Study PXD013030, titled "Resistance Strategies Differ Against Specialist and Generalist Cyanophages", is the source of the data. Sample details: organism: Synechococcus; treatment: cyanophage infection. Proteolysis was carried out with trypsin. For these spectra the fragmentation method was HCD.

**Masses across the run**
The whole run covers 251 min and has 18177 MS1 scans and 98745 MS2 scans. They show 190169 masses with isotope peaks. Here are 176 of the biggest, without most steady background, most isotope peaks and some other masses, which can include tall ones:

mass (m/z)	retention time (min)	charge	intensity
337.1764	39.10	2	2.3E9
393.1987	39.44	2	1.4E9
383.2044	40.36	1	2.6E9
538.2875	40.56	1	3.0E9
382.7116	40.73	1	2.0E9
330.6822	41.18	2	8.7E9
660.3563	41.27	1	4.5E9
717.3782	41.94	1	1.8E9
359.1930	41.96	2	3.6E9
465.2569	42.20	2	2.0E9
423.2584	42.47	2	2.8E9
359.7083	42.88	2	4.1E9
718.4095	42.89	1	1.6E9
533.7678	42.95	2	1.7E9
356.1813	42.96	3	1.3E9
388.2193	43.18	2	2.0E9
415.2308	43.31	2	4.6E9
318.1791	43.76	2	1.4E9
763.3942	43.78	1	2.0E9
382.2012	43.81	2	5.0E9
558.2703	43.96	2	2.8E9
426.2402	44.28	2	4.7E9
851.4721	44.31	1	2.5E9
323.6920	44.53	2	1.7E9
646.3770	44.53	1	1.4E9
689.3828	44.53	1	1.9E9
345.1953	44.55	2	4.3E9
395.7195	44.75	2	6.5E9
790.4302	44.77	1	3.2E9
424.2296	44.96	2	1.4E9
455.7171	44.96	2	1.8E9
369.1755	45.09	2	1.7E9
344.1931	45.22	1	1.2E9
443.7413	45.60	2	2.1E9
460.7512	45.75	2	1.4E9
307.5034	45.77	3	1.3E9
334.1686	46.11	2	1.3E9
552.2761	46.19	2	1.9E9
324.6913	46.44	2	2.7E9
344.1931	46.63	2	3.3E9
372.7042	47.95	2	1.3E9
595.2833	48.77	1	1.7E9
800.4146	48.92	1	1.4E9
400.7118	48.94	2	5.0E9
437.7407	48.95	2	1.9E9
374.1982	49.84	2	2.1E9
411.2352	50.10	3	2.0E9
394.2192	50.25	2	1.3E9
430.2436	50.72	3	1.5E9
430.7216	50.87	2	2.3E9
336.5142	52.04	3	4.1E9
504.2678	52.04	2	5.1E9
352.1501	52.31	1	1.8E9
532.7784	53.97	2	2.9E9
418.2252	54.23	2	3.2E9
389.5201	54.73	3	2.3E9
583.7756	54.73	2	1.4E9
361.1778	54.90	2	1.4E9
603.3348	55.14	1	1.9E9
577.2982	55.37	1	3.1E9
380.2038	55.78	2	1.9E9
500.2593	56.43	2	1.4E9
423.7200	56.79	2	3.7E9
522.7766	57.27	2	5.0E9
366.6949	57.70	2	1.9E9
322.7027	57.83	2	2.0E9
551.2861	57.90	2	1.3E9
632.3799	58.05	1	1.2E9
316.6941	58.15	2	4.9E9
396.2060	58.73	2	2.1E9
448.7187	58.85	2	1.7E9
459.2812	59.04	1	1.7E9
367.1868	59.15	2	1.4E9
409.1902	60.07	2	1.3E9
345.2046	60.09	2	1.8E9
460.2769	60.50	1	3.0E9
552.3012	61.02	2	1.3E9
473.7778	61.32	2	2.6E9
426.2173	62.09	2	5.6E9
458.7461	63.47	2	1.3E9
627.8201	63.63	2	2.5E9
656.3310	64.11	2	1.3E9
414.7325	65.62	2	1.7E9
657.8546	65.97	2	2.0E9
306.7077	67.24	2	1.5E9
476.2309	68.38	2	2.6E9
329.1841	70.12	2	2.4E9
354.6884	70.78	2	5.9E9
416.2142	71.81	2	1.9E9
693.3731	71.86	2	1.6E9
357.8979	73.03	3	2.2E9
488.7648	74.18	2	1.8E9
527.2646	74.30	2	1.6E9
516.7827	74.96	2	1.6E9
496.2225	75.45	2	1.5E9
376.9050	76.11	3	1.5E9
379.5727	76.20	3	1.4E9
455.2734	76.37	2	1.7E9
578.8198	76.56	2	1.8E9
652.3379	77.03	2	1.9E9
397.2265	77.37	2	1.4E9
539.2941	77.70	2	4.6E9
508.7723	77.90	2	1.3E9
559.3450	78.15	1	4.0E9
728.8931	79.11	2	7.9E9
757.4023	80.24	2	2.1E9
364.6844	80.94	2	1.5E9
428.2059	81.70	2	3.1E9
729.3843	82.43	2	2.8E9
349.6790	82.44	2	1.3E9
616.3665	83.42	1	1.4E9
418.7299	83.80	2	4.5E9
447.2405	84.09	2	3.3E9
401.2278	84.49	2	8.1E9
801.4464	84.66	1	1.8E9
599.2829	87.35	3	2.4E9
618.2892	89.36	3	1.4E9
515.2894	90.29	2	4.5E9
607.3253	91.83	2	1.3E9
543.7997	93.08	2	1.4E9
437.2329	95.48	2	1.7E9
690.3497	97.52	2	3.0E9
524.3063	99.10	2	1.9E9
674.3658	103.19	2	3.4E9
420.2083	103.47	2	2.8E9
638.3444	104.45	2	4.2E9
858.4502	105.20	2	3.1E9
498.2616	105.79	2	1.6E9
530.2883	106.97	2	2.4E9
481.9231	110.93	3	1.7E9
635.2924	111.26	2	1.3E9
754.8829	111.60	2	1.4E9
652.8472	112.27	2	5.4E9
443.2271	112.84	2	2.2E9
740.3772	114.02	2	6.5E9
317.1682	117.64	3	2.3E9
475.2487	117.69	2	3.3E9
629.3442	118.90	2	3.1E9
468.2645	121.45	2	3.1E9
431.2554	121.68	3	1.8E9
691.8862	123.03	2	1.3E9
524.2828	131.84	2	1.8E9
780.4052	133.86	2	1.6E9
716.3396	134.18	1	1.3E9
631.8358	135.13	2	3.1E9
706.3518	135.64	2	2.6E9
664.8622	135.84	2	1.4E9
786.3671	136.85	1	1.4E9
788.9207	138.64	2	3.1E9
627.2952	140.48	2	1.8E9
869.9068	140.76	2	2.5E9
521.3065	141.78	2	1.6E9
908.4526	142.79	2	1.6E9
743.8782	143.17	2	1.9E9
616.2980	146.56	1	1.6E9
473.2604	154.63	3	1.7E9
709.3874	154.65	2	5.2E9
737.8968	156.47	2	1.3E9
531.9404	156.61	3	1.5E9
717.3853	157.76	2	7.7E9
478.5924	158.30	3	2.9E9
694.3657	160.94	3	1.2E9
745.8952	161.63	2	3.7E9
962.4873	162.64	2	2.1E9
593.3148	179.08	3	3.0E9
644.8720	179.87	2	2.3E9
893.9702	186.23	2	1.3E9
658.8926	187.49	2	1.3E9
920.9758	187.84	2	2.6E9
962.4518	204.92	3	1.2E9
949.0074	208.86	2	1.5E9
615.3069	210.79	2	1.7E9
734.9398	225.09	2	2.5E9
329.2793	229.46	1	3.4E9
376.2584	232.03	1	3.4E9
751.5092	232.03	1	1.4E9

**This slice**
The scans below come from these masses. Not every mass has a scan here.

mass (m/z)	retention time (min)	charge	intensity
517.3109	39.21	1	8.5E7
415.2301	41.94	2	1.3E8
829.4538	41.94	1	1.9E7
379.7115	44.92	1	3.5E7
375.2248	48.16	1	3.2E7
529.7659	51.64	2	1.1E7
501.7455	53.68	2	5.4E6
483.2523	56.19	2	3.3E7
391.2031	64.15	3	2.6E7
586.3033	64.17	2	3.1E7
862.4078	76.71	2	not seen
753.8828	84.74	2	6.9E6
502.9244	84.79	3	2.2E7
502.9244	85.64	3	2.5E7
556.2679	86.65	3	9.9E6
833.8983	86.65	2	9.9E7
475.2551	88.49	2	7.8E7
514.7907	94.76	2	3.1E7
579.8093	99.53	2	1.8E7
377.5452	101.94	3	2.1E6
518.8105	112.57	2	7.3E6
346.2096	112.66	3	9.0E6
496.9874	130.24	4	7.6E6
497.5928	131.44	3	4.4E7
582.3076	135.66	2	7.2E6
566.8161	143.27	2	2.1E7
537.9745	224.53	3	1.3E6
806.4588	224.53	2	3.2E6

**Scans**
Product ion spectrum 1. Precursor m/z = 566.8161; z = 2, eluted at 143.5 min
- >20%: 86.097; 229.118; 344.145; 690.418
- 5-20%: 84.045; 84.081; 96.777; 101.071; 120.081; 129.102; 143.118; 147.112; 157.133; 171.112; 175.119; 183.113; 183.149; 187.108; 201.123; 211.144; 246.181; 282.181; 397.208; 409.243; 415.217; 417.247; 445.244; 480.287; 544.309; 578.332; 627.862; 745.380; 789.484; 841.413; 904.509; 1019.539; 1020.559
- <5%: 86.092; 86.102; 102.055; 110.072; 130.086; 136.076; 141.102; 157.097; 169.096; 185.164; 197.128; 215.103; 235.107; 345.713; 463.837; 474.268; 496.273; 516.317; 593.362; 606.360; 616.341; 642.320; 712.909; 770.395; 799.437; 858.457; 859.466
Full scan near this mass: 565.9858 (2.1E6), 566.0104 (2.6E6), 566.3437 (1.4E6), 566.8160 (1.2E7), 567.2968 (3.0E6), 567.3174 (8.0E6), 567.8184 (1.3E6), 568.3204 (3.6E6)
Likeliest peptide: LDDVPLAYVK
Certainty: 99%
Peaks accounted for: 84.081 (Imm-K-NH3), 86.097 (Imm-L/I), 129.102 (y1-H2O+), 130.086 (y1-NH3+), 136.076 (Imm-Y), 147.112 (y1+), 183.149 (int. PL-CO), 187.108 (int. DV-CO), 197.128 (int. VP), 201.123 (a2+), 211.144 (int. PL), 215.103 (int. DV), 229.118 (b2+), 235.107 (int. AY), 246.181 (y2+), 282.181 (int. PLA), 344.145 (b3+), 345.713 (y6++), 409.243 (y3+), 445.244 (int. PLAY), 544.309 (int. PLAYV), 593.362 (y5+), 690.418 (y6+), 789.484 (y7+), 904.509 (y8+), 1019.539 (y9+)

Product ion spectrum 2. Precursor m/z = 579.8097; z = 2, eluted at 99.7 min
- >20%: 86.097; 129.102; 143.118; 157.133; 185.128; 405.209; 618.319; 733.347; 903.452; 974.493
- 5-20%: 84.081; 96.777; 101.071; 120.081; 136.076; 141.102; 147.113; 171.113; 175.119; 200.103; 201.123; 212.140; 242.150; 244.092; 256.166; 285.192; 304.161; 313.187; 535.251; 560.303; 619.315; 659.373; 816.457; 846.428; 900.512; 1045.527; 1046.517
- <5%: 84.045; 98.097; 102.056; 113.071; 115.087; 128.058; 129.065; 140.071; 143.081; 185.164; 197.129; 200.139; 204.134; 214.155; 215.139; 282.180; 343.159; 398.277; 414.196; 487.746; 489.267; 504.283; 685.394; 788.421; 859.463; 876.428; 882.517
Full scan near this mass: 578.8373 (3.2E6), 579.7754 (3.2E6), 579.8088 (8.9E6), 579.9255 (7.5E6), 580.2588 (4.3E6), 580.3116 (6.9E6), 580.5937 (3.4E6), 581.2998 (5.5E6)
Likeliest peptide: LAAGLDNVTRE
Certainty: 99%
Peaks accounted for: 84.045 (Imm-E-H2O), 86.097 (Imm-L/I), 101.071 (int. AG-CO), 102.056 (Imm-E), 115.087 (int. AA-CO), 129.065 (int. AG), 143.081 (int. AA), 143.118 (int. GL-CO), 157.133 (a2+), 171.113 (int. GL), 185.128 (b2+), 200.103 (int. AAG), 201.123 (int. VT), 242.150 (int. AGL), 256.166 (b3+), 285.192 (a4+), 304.161 (y2+), 313.187 (b4+), 343.159 (int. LDN), 405.209 (y3+), 487.746 (y9++), 618.319 (y5+), 733.347 (y6+), 846.428 (y7+), 903.452 (y8+), 974.493 (y9+), 1045.527 (y10+)

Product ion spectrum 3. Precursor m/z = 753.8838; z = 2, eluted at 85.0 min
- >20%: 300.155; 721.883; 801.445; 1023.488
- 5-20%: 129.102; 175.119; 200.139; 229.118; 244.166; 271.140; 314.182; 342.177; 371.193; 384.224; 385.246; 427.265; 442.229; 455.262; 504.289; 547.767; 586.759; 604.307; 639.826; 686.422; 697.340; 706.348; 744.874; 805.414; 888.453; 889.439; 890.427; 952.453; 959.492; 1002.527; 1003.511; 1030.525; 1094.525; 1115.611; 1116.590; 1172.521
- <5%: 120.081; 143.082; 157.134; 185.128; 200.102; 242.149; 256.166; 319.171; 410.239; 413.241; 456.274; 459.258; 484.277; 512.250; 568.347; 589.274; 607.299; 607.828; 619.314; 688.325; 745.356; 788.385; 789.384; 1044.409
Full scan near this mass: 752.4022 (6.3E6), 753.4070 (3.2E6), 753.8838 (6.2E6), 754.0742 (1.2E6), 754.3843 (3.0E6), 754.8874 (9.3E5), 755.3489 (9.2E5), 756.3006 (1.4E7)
Likeliest peptide: IDALAAM(ox)VSDSNKR
Certainty: 99%
Peaks accounted for: 175.119 (y1+), 229.118 (b2+), 256.166 (int. ALA), 300.155 (b3+), 371.193 (int. DALA), 385.246 (a4+), 413.241 (b4+), 484.277 (b5+), 504.289 (y4+), 512.250 (y9++), 547.767 (y10++), 604.307 (y11++), 607.828 (y12-CH4SO++), 619.314 (y5+), 639.826 (y12++), 697.340 (y13++), 706.348 (y6+), 721.883 (precursor-CH4SO++), 744.874 (precursor-H2O++), 788.385 (y7-NH3+), 805.414 (y7+), 888.453 (b9+), 952.453 (y8+), 959.492 (y9-CH4SO+), 1023.488 (y9+), 1030.525 (y10-CH4SO+), 1094.525 (y10+)

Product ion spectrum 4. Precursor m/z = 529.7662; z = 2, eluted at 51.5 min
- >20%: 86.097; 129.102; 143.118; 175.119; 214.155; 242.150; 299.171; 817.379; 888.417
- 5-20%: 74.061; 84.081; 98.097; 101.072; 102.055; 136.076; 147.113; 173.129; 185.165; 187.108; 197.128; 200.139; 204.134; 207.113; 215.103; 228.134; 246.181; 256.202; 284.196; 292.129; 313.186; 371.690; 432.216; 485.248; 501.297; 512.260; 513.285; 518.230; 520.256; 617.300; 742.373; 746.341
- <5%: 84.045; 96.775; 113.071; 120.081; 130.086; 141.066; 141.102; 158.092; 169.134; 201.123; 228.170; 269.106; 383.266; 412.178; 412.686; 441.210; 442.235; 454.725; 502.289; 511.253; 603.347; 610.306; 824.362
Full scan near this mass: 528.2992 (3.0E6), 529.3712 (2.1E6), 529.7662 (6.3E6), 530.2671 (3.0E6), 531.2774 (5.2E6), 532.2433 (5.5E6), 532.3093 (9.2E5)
Likeliest peptide: (cam)-LAAEVNNDR
Certainty: 85%
Close rivals: something unlisted, 15%
Peaks accounted for: 84.045 (Imm-E-H2O), 86.097 (Imm-L/I), 102.055 (Imm-E), 143.118 (a1+), 158.092 (y1-NH3+), 175.119 (y1+), 214.155 (a2+), 242.150 (b2+), 313.186 (b3+), 518.230 (y4+), 617.300 (y5+), 746.341 (y6+), 817.379 (y7+), 888.417 (y8+)

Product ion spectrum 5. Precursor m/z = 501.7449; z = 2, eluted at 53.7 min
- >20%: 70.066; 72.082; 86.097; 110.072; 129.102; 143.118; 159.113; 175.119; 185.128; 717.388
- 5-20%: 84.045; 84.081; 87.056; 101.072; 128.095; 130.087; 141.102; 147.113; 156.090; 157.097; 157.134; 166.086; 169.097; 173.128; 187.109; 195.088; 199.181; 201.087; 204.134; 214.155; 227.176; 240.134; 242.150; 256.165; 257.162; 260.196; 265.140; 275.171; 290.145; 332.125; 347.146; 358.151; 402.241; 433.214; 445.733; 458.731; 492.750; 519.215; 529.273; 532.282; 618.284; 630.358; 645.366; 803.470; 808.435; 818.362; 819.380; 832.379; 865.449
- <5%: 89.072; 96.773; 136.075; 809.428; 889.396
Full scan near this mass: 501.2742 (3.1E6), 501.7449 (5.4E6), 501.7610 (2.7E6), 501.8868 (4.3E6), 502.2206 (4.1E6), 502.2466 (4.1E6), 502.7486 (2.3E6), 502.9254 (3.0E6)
Likeliest peptide: LAAEVNN(deam)DR
Certainty: 80%
Close rivals: LAAEVN(deam)NDR, 15%
Too few site-determining ions to place the modification firmly.
Fragments explained for the first candidate: 72.082 (Imm-V), 84.045 (Imm-E-H2O), 86.097 (Imm-L/I), 87.056 (Imm-N), 157.134 (a2+), 175.119 (y1+), 185.128 (b2+), 256.165 (b3+), 290.145 (y2+), 519.215 (y4+), 618.284 (y5+), 818.362 (y7+), 889.396 (y8+)

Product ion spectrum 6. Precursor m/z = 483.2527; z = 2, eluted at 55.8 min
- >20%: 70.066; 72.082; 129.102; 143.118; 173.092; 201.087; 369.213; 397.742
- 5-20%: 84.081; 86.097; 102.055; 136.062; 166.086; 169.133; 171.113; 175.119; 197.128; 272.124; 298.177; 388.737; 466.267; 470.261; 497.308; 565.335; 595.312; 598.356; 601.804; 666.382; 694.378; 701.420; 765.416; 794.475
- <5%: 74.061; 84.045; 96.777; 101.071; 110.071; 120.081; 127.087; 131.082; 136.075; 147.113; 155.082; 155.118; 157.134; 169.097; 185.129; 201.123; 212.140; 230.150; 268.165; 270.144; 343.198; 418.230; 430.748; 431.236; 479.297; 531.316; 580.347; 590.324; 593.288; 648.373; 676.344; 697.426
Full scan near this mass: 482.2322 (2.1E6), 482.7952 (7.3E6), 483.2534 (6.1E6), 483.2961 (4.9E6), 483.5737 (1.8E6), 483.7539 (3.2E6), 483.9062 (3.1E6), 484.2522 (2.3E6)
Likeliest peptide: AEAVLSM(ox)TK
Certainty: 65%
Close rivals: something unlisted, 35%
Peaks accounted for: 72.082 (Imm-V), 74.061 (Imm-T), 84.045 (Imm-E-H2O), 84.081 (Imm-K-NH3), 86.097 (Imm-L/I), 102.055 (Imm-E), 129.102 (y1-H2O+), 147.113 (y1+), 173.092 (a2+), 201.087 (b2+), 230.150 (y2-H2O+), 272.124 (b3+), 418.230 (y4-CH4SO+), 466.267 (b5-H2O+), 531.316 (y5-CH4SO+), 595.312 (y5+), 694.378 (y6+), 701.420 (y7-CH4SO+), 765.416 (y7+)

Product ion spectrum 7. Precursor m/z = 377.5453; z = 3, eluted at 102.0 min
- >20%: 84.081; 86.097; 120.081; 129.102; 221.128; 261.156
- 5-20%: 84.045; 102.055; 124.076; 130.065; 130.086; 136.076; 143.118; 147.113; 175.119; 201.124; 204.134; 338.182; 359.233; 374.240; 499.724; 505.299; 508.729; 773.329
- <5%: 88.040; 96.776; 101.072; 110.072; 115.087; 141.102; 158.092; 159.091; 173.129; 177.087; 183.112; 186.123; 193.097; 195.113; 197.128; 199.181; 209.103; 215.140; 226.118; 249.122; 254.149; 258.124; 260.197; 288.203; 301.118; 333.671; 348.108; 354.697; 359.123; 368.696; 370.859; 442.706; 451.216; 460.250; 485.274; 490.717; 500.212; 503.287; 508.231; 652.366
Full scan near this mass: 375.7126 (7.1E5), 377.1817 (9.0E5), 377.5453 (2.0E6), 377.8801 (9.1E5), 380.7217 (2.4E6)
Likeliest peptide: unassigned

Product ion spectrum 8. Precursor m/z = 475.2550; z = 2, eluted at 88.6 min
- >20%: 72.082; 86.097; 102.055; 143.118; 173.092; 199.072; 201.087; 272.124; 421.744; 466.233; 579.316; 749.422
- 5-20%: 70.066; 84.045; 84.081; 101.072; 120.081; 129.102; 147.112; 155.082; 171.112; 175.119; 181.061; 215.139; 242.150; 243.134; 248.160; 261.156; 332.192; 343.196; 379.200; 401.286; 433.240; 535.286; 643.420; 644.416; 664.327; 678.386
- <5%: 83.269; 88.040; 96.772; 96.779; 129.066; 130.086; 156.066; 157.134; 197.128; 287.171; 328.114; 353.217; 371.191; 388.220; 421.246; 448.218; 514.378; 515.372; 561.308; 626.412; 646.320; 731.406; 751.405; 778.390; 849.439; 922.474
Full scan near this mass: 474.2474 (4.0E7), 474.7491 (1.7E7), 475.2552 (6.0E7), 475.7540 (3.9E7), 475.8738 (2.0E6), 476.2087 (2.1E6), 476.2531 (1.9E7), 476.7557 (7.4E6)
Likeliest peptide: AEAVLSMTK
Certainty: 99%
Peaks accounted for: 72.082 (Imm-V), 84.045 (Imm-E-H2O), 84.081 (Imm-K-NH3), 86.097 (Imm-L/I), 102.055 (Imm-E), 129.102 (y1-H2O+), 130.086 (y1-NH3+), 143.118 (int. AV-CO), 147.112 (y1+), 171.112 (int. AV), 173.092 (a2+), 201.087 (b2+), 248.160 (y2+), 272.124 (b3+), 343.196 (a4+), 371.191 (b4+), 379.200 (y3+), 448.218 (y4-H2O+), 466.233 (y4+), 561.308 (y5-H2O+), 579.316 (y5+), 678.386 (y6+), 731.406 (y7-H2O+), 749.422 (y7+)

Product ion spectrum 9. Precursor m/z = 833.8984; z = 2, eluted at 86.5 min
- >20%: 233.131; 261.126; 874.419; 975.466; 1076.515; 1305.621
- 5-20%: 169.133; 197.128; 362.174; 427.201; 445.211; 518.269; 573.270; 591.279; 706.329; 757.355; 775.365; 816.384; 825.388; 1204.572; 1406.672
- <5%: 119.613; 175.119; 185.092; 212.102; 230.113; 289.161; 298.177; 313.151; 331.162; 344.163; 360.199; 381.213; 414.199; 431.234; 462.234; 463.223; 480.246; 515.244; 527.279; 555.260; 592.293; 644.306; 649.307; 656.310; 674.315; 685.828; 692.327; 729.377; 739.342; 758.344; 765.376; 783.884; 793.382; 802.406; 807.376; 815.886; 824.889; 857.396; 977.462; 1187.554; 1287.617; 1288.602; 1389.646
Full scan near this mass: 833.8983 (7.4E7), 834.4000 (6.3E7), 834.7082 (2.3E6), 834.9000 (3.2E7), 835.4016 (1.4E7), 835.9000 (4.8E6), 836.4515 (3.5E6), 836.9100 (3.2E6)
Likeliest peptide: M(ox)LTTQTTPAGMSAANR
Certainty: 99%
Peaks accounted for: 175.119 (y1+), 197.128 (b2-CH4SO+), 212.102 (int. TQ-H2O), 230.113 (int. TQ), 233.131 (a2+), 261.126 (b2+), 289.161 (y2+), 298.177 (b3-CH4SO+), 313.151 (int. TTQ-H2O), 331.162 (int. TTQ), 344.163 (b3-H2O+), 360.199 (y3+), 362.174 (b3+), 431.234 (y4+), 445.211 (b4-H2O+), 463.223 (b4+), 518.269 (y5+), 527.279 (b5-CH4SO+), 573.270 (b5-H2O+), 591.279 (b5+), 644.306 (y13-H2O++), 649.307 (y6+), 674.315 (b6-H2O+), 692.327 (b6+), 706.329 (y7+), 729.377 (b7-CH4SO+), 765.376 (a7+), 775.365 (b7-H2O+), 793.382 (b7+), 824.889 (precursor-H2O++), 825.388 (precursor-NH3++), 857.396 (y9-NH3+), 874.419 (y9+), 975.466 (y10+), 1076.515 (y11+), 1187.554 (y12-NH3+), 1204.572 (y12+), 1287.617 (y13-H2O+), 1288.602 (y13-NH3+), 1305.621 (y13+), 1389.646 (y14-NH3+), 1406.672 (y14+)

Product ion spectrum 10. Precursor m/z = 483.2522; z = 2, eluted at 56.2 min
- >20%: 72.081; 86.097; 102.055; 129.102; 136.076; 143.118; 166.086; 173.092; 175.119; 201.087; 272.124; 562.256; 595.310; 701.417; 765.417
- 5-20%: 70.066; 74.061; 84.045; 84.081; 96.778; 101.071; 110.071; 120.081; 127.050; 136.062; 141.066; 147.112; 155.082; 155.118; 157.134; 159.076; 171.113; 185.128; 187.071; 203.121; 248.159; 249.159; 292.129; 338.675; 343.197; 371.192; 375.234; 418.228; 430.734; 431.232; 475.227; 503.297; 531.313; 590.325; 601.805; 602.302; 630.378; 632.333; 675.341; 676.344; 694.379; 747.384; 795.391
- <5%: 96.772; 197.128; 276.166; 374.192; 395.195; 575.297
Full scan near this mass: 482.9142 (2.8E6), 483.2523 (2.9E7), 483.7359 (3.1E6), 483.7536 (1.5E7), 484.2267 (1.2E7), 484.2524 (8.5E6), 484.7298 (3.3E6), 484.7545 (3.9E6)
Compared with scan 8, the neutral mass is about 15.99 Da heavier. The peaks in common include that scan's b2+, b3+, b4+, y1+ and y2+. Moved by the same mass: scan 8's y3+ to 395.195, y5+ to 595.310, y6+ to 694.379, y7+ to 765.417.
Likeliest peptide: AEAVLSM(ox)TK
Certainty: 99%
Peaks accounted for: 72.081 (Imm-V), 74.061 (Imm-T), 84.045 (Imm-E-H2O), 84.081 (Imm-K-NH3), 86.097 (Imm-L/I), 102.055 (Imm-E), 129.102 (y1-H2O+), 143.118 (int. AV-CO), 147.112 (y1+), 171.113 (int. AV), 173.092 (a2+), 201.087 (b2+), 248.159 (y2+), 272.124 (b3+), 343.197 (a4+), 371.192 (b4+), 395.195 (y3+), 418.228 (y4-CH4SO+), 531.313 (y5-CH4SO+), 595.310 (y5+), 630.378 (y6-CH4SO+), 694.379 (y6+), 701.417 (y7-CH4SO+), 765.417 (y7+)

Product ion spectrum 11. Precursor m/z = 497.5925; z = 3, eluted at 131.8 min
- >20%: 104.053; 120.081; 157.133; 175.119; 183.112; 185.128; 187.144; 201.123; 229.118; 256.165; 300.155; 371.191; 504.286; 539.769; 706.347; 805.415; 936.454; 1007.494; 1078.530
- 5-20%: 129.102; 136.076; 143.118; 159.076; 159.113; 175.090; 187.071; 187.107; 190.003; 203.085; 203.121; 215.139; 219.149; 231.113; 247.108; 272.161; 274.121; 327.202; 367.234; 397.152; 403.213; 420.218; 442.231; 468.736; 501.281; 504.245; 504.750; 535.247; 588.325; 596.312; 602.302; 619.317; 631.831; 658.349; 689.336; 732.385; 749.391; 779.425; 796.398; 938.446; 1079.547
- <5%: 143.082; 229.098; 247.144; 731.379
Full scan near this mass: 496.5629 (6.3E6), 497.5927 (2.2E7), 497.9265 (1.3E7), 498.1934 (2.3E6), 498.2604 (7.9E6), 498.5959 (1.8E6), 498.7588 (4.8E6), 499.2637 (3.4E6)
Relative to scan 3, the neutral mass is about 16.00 Da lighter. Recurring here: scan 3's b2+, b3+, y1+, y4+, y5+, y6+ and y7+. Shifted by that mass, divided by the ion's charge: scan 3's y8+ to 936.454, y9+ to 1007.494, y9++ to 504.245, y10+ to 1078.530, y10++ to 539.769.
Likeliest peptide: IDALAAMVSDSNKR
Certainty: 99%
Peaks accounted for: 104.053 (Imm-M), 143.082 (int. AA), 157.133 (int. AL-CO), 159.076 (int. DA-CO), 159.113 (int. VS-CO), 175.090 (int. AM-CO), 175.119 (y1+), 185.128 (int. AL), 187.071 (int. DA), 187.107 (int. VS), 201.123 (a2+), 203.085 (int. AM), 229.118 (b2+), 256.165 (int. ALA), 272.161 (a3+), 274.121 (int. AAM), 300.155 (b3+), 327.202 (int. ALAA), 371.191 (int. DALA), 403.213 (y7++), 468.736 (y8++), 504.245 (y9++), 504.286 (y4+), 504.750 (y9++ isotope), 539.769 (y10++), 596.312 (y11++), 619.317 (y5+), 631.831 (y12++), 689.336 (y13++), 706.347 (y6+), 805.415 (y7+), 936.454 (y8+), 1007.494 (y9+), 1078.530 (y10+)

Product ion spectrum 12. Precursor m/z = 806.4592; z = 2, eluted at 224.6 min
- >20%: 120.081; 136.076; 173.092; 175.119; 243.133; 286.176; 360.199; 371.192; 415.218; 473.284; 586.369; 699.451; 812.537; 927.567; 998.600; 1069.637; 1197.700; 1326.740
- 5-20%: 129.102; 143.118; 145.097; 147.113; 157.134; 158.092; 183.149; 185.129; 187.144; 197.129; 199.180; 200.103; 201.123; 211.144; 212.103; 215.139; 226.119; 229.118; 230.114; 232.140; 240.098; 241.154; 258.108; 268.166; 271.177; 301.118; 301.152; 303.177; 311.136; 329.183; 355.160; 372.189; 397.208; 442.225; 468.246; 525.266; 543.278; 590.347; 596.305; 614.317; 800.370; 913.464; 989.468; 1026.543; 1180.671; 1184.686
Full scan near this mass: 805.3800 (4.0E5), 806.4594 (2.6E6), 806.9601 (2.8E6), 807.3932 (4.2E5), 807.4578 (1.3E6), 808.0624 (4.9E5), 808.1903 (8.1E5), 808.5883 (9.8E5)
Likeliest peptide: TALEQAADLLLIGAGR
Certainty: 99%
Peaks accounted for: 145.097 (a2+), 157.134 (int. AL-CO), 158.092 (y1-NH3+), 173.092 (b2+), 175.119 (y1+), 185.129 (int. AL), 200.103 (int. QA), 201.123 (int. DL-CO), 215.139 (int. LE-CO), 229.118 (int. DL), 230.114 (int. EQ-CO), 232.140 (y2+), 240.098 (int. EQ-H2O), 243.133 (int. LE), 258.108 (int. EQ), 268.166 (b3-H2O+), 286.176 (b3+), 303.177 (y3+), 360.199 (y4+), 371.192 (int. LEQ), 397.208 (b4-H2O+), 415.218 (b4+), 473.284 (y5+), 525.266 (b5-H2O+), 543.278 (b5+), 586.369 (y6+), 590.347 (y12-H2O++), 596.305 (b6-H2O+), 614.317 (b6+), 699.451 (y7+), 812.537 (y8+), 913.464 (b9+), 927.567 (y9+), 998.600 (y10+), 1026.543 (b10+), 1069.637 (y11+), 1180.671 (y12-NH3+), 1197.700 (y12+), 1326.740 (y13+)

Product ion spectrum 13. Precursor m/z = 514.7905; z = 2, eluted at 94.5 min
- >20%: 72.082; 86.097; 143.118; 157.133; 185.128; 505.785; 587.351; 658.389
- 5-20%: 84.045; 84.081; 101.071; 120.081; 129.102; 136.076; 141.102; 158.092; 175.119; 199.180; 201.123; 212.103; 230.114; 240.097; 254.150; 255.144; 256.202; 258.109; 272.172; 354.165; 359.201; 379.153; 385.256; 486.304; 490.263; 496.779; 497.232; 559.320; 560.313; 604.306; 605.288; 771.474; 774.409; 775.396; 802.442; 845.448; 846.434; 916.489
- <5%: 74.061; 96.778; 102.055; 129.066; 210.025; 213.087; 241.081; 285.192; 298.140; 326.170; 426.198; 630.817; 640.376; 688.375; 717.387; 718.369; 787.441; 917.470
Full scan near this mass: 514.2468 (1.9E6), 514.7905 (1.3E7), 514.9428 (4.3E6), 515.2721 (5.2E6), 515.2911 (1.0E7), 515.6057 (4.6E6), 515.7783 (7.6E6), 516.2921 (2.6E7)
Likeliest peptide: QELATTLPR
Certainty: 99%
Peaks accounted for: 74.061 (Imm-T), 84.045 (Imm-E-H2O), 86.097 (Imm-L/I), 101.071 (a1+), 102.055 (Imm-E), 157.133 (int. LA-CO), 158.092 (y1-NH3+), 175.119 (y1+), 185.128 (int. LA), 230.114 (a2+), 240.097 (b2-H2O+), 241.081 (b2-NH3+), 255.144 (y2-NH3+), 258.109 (b2+), 272.172 (y2+), 354.165 (b3-NH3+), 385.256 (y3+), 486.304 (y4+), 505.785 (precursor-H2O++), 587.351 (y5+), 640.376 (y6-H2O+), 658.389 (y6+), 771.474 (y7+)

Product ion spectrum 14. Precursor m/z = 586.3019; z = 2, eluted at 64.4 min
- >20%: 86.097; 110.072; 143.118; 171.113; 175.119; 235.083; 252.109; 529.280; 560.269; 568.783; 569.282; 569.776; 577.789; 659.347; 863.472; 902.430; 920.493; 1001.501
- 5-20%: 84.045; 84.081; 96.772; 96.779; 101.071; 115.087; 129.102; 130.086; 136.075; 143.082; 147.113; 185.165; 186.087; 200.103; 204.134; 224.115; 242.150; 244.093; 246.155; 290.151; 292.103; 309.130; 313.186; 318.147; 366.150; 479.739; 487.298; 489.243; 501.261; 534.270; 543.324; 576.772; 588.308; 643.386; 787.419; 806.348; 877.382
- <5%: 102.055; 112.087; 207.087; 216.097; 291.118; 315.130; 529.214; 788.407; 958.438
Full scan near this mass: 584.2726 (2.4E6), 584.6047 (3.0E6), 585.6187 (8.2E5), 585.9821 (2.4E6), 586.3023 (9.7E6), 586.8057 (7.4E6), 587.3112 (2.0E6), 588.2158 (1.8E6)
Likeliest peptide: NHGGYGVIQAR
Certainty: 99%
Peaks accounted for: 84.045 (Imm-Q-NH3), 86.097 (Imm-L/I), 101.071 (Imm-Q), 110.072 (Imm-H), 112.087 (Imm-R-NH3), 136.075 (Imm-Y), 175.119 (y1+), 200.103 (int. QA), 224.115 (a2+), 235.083 (b2-NH3+), 242.150 (int. IQ), 246.155 (y2+), 252.109 (b2+), 291.118 (b3-H2O+), 292.103 (b3-NH3+), 309.130 (b3+), 313.186 (int. IQA), 366.150 (b4+), 487.298 (y4+), 529.214 (b5+), 529.280 (y10++), 577.789 (precursor-NH3++), 643.386 (y6+), 863.472 (y8+), 920.493 (y9+)

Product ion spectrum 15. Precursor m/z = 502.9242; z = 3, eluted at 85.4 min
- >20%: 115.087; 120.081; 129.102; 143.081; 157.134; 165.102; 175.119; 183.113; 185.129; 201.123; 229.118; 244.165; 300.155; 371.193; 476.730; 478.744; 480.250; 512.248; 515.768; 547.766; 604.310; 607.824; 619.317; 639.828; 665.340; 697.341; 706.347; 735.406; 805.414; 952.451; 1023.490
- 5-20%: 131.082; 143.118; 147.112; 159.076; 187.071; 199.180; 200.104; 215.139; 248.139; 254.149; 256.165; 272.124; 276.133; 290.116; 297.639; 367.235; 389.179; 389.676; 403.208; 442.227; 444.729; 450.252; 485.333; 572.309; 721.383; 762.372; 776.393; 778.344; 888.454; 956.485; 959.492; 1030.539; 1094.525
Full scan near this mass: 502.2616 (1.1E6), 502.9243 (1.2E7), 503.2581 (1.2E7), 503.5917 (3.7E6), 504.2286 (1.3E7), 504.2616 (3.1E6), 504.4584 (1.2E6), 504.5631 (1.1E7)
The same neutral mass as scan 3, at another charge and at about the same time. Shared peaks include scan 3's y8+, y9+, y9++, y10+, y10++, y11++, y12++ and y13++.
Likeliest peptide: IDALAAM(ox)VSDSNKR
Certainty: 99%
Peaks accounted for: 115.087 (int. AA-CO), 143.081 (int. AA), 157.134 (int. AL-CO), 159.076 (int. DA-CO), 175.119 (y1+), 185.129 (int. AL), 187.071 (int. DA), 201.123 (a2+), 229.118 (b2+), 256.165 (int. ALA), 290.116 (int. AAM(ox)), 300.155 (b3+), 371.193 (int. DALA), 403.208 (y7++), 444.729 (y8-CH4SO++), 476.730 (y8++), 480.250 (y9-CH4SO++), 512.248 (y9++), 515.768 (y10-CH4SO++), 547.766 (y10++), 572.309 (y11-CH4SO++), 604.310 (y11++), 607.824 (y12-CH4SO++), 619.317 (y5+), 639.828 (y12++), 665.340 (y13-CH4SO++), 697.341 (y13++), 706.347 (y6+), 805.414 (y7+), 888.454 (b9+), 952.451 (y8+), 959.492 (y9-CH4SO+), 1023.490 (y9+), 1094.525 (y10+)

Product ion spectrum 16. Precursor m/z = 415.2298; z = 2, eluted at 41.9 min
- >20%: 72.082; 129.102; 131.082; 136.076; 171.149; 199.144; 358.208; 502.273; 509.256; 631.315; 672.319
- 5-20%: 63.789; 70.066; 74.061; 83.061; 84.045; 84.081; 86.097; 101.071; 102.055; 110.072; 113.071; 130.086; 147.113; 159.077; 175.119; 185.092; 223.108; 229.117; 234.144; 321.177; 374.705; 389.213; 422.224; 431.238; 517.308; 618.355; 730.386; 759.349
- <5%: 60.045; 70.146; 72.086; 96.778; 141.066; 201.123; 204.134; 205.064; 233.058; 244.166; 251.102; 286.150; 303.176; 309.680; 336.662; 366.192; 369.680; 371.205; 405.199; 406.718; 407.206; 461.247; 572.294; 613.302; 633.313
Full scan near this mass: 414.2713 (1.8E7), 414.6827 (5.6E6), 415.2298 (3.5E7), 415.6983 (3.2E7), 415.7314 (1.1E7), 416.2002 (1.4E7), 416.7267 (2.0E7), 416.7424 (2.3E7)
Likeliest peptide: VVEAQQR
Certainty: 99%
Peaks accounted for: 72.082 (Imm-V), 84.045 (Imm-E-H2O), 101.071 (Imm-Q), 102.055 (Imm-E), 171.149 (a2+), 175.119 (y1+), 199.144 (b2+), 201.123 (int. VE-CO), 229.117 (int. VE), 286.150 (y2-NH3+), 303.176 (y2+), 406.718 (precursor-NH3++), 431.238 (y3+), 502.273 (y4+), 613.302 (y5-H2O+), 631.315 (y5+), 730.386 (y6+)

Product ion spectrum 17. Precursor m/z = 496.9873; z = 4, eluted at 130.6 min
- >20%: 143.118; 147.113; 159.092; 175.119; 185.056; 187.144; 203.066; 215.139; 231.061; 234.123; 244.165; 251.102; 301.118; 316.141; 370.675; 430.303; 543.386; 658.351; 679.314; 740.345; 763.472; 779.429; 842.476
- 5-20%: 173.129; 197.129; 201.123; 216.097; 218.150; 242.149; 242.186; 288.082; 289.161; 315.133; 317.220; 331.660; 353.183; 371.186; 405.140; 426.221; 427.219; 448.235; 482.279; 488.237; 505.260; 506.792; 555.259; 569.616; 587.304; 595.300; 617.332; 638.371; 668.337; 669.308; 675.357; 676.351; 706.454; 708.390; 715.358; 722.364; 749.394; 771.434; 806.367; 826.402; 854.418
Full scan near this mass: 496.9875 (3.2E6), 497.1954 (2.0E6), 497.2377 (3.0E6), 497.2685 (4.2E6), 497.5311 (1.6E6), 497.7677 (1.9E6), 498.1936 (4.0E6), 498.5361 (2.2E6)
Likeliest peptide: DYLRPDGEWLANEHGGR
Certainty: 99%
Peaks accounted for: 159.092 (Imm-W), 175.119 (y1+), 251.102 (a2+), 289.161 (y3+), 370.675 (y7++), 426.221 (y4+), 427.219 (y8++), 555.259 (y5+), 569.616 (y15+++), 669.308 (y6+), 740.345 (y7+)

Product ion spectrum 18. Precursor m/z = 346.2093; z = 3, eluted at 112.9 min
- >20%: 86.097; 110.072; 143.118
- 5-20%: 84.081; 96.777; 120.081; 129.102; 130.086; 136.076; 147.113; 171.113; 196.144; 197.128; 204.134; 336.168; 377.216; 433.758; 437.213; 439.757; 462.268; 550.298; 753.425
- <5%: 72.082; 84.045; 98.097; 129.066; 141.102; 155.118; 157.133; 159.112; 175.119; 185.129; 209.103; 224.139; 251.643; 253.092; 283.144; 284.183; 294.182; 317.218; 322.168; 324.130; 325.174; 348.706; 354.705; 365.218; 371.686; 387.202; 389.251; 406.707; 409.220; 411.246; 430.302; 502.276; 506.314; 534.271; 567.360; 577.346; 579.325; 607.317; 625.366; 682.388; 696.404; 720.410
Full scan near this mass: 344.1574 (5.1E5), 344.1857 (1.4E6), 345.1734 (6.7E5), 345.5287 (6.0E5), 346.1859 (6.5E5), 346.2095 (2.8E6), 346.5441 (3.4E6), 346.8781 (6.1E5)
Likeliest peptide: LAGLLHDLGK
Certainty: 98%
Peaks accounted for: 84.081 (Imm-K-NH3), 86.097 (Imm-L/I), 110.072 (Imm-H), 129.102 (y1-H2O+), 130.086 (y1-NH3+), 147.113 (y1+), 157.133 (a2+), 159.112 (y3++), 185.129 (b2+), 204.134 (y2+), 224.139 (b3-H2O+), 317.218 (y3+), 462.268 (y9++), 682.388 (y6+), 720.410 (b7+)

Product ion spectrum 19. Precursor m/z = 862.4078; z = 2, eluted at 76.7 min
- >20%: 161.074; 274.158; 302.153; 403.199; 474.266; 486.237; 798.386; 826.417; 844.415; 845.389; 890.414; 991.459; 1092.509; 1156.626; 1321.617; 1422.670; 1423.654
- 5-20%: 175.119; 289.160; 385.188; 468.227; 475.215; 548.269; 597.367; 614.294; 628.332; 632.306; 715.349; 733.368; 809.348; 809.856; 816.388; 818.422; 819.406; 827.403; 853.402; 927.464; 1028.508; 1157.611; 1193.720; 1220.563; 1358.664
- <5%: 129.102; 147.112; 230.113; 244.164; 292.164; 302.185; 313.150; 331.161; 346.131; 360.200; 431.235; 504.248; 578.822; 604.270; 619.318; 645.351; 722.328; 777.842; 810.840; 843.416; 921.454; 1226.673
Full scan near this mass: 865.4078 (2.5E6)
Compared with scan 9, the neutral mass is about 57.02 Da heavier. Shared peaks include scan 9's y1+, y2+, y3+ and y4+.
Likeliest peptide: (cam)-MLTTQTTPAGM(ox)SAANR
Certainty: 65%
Close rivals: M(cam)LTTQTTPAGM(ox)SAANR, 5%; something unlisted, 30%
Too few site-determining ions to place the modification firmly.
Fragments explained for the first candidate: 161.074 (a1+), 175.119 (y1+), 230.113 (int. TQ), 274.158 (a2+), 289.160 (y2+), 302.153 (b2+), 313.150 (int. TTQ-H2O), 331.161 (int. TTQ), 360.200 (y3+), 385.188 (b3-H2O+), 403.199 (b3+), 431.235 (y4+), 486.237 (b4-H2O+), 504.248 (b4+), 614.294 (b5-H2O+), 632.306 (b5+), 715.349 (b6-H2O+), 722.328 (y7+), 816.388 (b7-H2O+), 826.417 (y9-CH4SO+), 853.402 (precursor-H2O++), 890.414 (y9+), 927.464 (y10-CH4SO+), 991.459 (y10+), 1028.508 (y11-CH4SO+), 1092.509 (y11+), 1220.563 (y12+), 1321.617 (y13+), 1358.664 (y14-CH4SO+), 1422.670 (y14+)

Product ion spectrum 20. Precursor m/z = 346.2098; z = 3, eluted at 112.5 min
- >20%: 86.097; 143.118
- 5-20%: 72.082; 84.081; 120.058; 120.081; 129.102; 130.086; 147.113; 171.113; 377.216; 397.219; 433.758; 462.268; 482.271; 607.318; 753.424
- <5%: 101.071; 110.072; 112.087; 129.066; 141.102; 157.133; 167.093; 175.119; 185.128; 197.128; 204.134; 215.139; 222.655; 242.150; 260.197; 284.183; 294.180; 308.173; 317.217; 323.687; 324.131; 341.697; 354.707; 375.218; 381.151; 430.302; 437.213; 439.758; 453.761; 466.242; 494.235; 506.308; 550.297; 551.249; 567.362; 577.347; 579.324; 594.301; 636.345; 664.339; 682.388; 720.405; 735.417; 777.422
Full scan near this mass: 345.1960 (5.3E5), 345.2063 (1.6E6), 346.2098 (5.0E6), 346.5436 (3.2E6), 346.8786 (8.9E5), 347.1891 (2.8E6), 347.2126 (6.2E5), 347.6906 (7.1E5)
The same precursor as scan 18 and at about the same time. The peaks in common include that scan's b2+, b7+, y1+, y2+, y3+, y6+ and y9++.
Likeliest peptide: LAGLLHDLGK
Certainty: 99%
Peaks accounted for: 84.081 (Imm-K-NH3), 86.097 (Imm-L/I), 101.071 (int. AG-CO), 110.072 (Imm-H), 129.066 (int. AG), 129.102 (y1-H2O+), 130.086 (y1-NH3+), 143.118 (int. GL-CO), 147.113 (y1+), 157.133 (a2+), 171.113 (int. GL), 185.128 (b2+), 204.134 (y2+), 242.150 (b3+), 317.217 (y3+), 341.697 (y6++), 462.268 (y9++), 682.388 (y6+), 720.405 (b7+)

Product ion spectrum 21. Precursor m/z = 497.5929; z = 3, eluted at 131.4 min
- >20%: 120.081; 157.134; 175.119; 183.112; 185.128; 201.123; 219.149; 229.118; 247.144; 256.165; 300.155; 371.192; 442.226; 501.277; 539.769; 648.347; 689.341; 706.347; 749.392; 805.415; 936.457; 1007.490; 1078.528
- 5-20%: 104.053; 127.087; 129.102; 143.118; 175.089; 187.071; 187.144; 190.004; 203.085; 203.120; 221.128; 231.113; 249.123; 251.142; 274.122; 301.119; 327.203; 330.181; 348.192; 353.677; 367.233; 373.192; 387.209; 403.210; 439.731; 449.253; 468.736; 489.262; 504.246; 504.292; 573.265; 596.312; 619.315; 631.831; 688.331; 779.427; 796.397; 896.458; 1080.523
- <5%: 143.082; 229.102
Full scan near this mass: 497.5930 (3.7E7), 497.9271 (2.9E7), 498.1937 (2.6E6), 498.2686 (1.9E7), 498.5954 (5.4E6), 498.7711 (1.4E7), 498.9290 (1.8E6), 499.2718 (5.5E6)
Same precursor as scan 11 and at about the same time. Recurring here: that scan's y8++, y9+, y9++, y10+, y10++, y11++, y12++ and y13++.
Likeliest peptide: IDALAAMVSDSNKR
Certainty: 99%
Peaks accounted for: 104.053 (Imm-M), 143.082 (int. AA), 157.134 (int. AL-CO), 175.089 (int. AM-CO), 175.119 (y1+), 185.128 (int. AL), 187.071 (int. DA), 201.123 (a2+), 203.085 (int. AM), 229.118 (b2+), 256.165 (int. ALA), 274.122 (int. AAM), 300.155 (b3+), 327.203 (int. ALAA), 353.677 (y6++), 371.192 (int. DALA), 373.192 (int. AAMV), 403.210 (y7++), 468.736 (y8++), 504.246 (y9++), 504.292 (y4+), 539.769 (y10++), 596.312 (y11++), 619.315 (y5+), 631.831 (y12++), 688.331 (y6-H2O+), 689.341 (y13++), 706.347 (y6+), 805.415 (y7+), 936.457 (y8+), 1007.490 (y9+), 1078.528 (y10+)

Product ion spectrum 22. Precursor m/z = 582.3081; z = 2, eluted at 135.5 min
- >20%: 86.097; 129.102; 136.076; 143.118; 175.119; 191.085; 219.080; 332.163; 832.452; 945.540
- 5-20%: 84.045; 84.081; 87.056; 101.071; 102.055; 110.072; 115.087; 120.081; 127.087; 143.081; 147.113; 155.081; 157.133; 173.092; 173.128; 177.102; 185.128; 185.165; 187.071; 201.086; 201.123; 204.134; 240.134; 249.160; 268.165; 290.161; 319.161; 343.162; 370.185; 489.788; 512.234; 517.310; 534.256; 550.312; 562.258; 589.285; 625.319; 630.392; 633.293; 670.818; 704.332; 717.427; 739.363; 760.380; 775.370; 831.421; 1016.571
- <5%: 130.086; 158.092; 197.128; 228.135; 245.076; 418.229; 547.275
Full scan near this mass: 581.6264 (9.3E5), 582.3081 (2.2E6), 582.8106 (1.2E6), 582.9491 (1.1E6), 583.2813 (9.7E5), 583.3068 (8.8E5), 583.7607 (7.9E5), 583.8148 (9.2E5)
Likeliest peptide: M(ox)AIDSLSALAR
Certainty: 99%
Peaks accounted for: 86.097 (Imm-L/I), 155.081 (b2-CH4SO+), 157.133 (int. AI-CO), 158.092 (y1-NH3+), 173.128 (int. SL-CO), 175.119 (y1+), 185.128 (int. AI), 191.085 (a2+), 201.123 (int. SL), 219.080 (b2+), 268.165 (b3-CH4SO+), 332.163 (b3+), 517.310 (y5+), 550.312 (precursor-CH4SO++), 630.392 (y6+), 717.427 (y7+), 832.452 (y8+), 945.540 (y9+), 1016.571 (y10+)

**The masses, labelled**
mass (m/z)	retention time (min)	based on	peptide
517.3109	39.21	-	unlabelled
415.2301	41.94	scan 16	VVEAQQR
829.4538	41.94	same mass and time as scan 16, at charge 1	VVEAQQR
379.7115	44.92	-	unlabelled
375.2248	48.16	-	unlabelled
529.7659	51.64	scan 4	(cam)-LAAEVNNDR
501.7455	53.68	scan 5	LAAEVNN(deam)DR (site uncertain)
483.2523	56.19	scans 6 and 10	AEAVLSM(ox)TK
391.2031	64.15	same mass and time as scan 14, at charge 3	NHGGYGVIQAR
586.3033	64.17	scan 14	NHGGYGVIQAR
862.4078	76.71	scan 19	(cam)-MLTTQTTPAGM(ox)SAANR (uncertain)
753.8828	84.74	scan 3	IDALAAM(ox)VSDSNKR
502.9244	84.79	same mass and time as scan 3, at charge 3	IDALAAM(ox)VSDSNKR
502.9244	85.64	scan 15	IDALAAM(ox)VSDSNKR
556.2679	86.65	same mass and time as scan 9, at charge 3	M(ox)LTTQTTPAGMSAANR
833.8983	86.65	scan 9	M(ox)LTTQTTPAGMSAANR
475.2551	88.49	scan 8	AEAVLSMTK
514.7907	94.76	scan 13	QELATTLPR
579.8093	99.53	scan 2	LAAGLDNVTRE
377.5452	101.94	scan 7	unlabelled
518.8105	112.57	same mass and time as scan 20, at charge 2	LAGLLHDLGK
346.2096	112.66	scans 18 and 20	LAGLLHDLGK
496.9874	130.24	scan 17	DYLRPDGEWLANEHGGR
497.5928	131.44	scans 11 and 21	IDALAAMVSDSNKR
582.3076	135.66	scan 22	M(ox)AIDSLSALAR
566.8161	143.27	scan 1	LDDVPLAYVK
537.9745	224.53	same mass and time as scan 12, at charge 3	TALEQAADLLLIGAGR
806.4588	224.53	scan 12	TALEQAADLLLIGAGR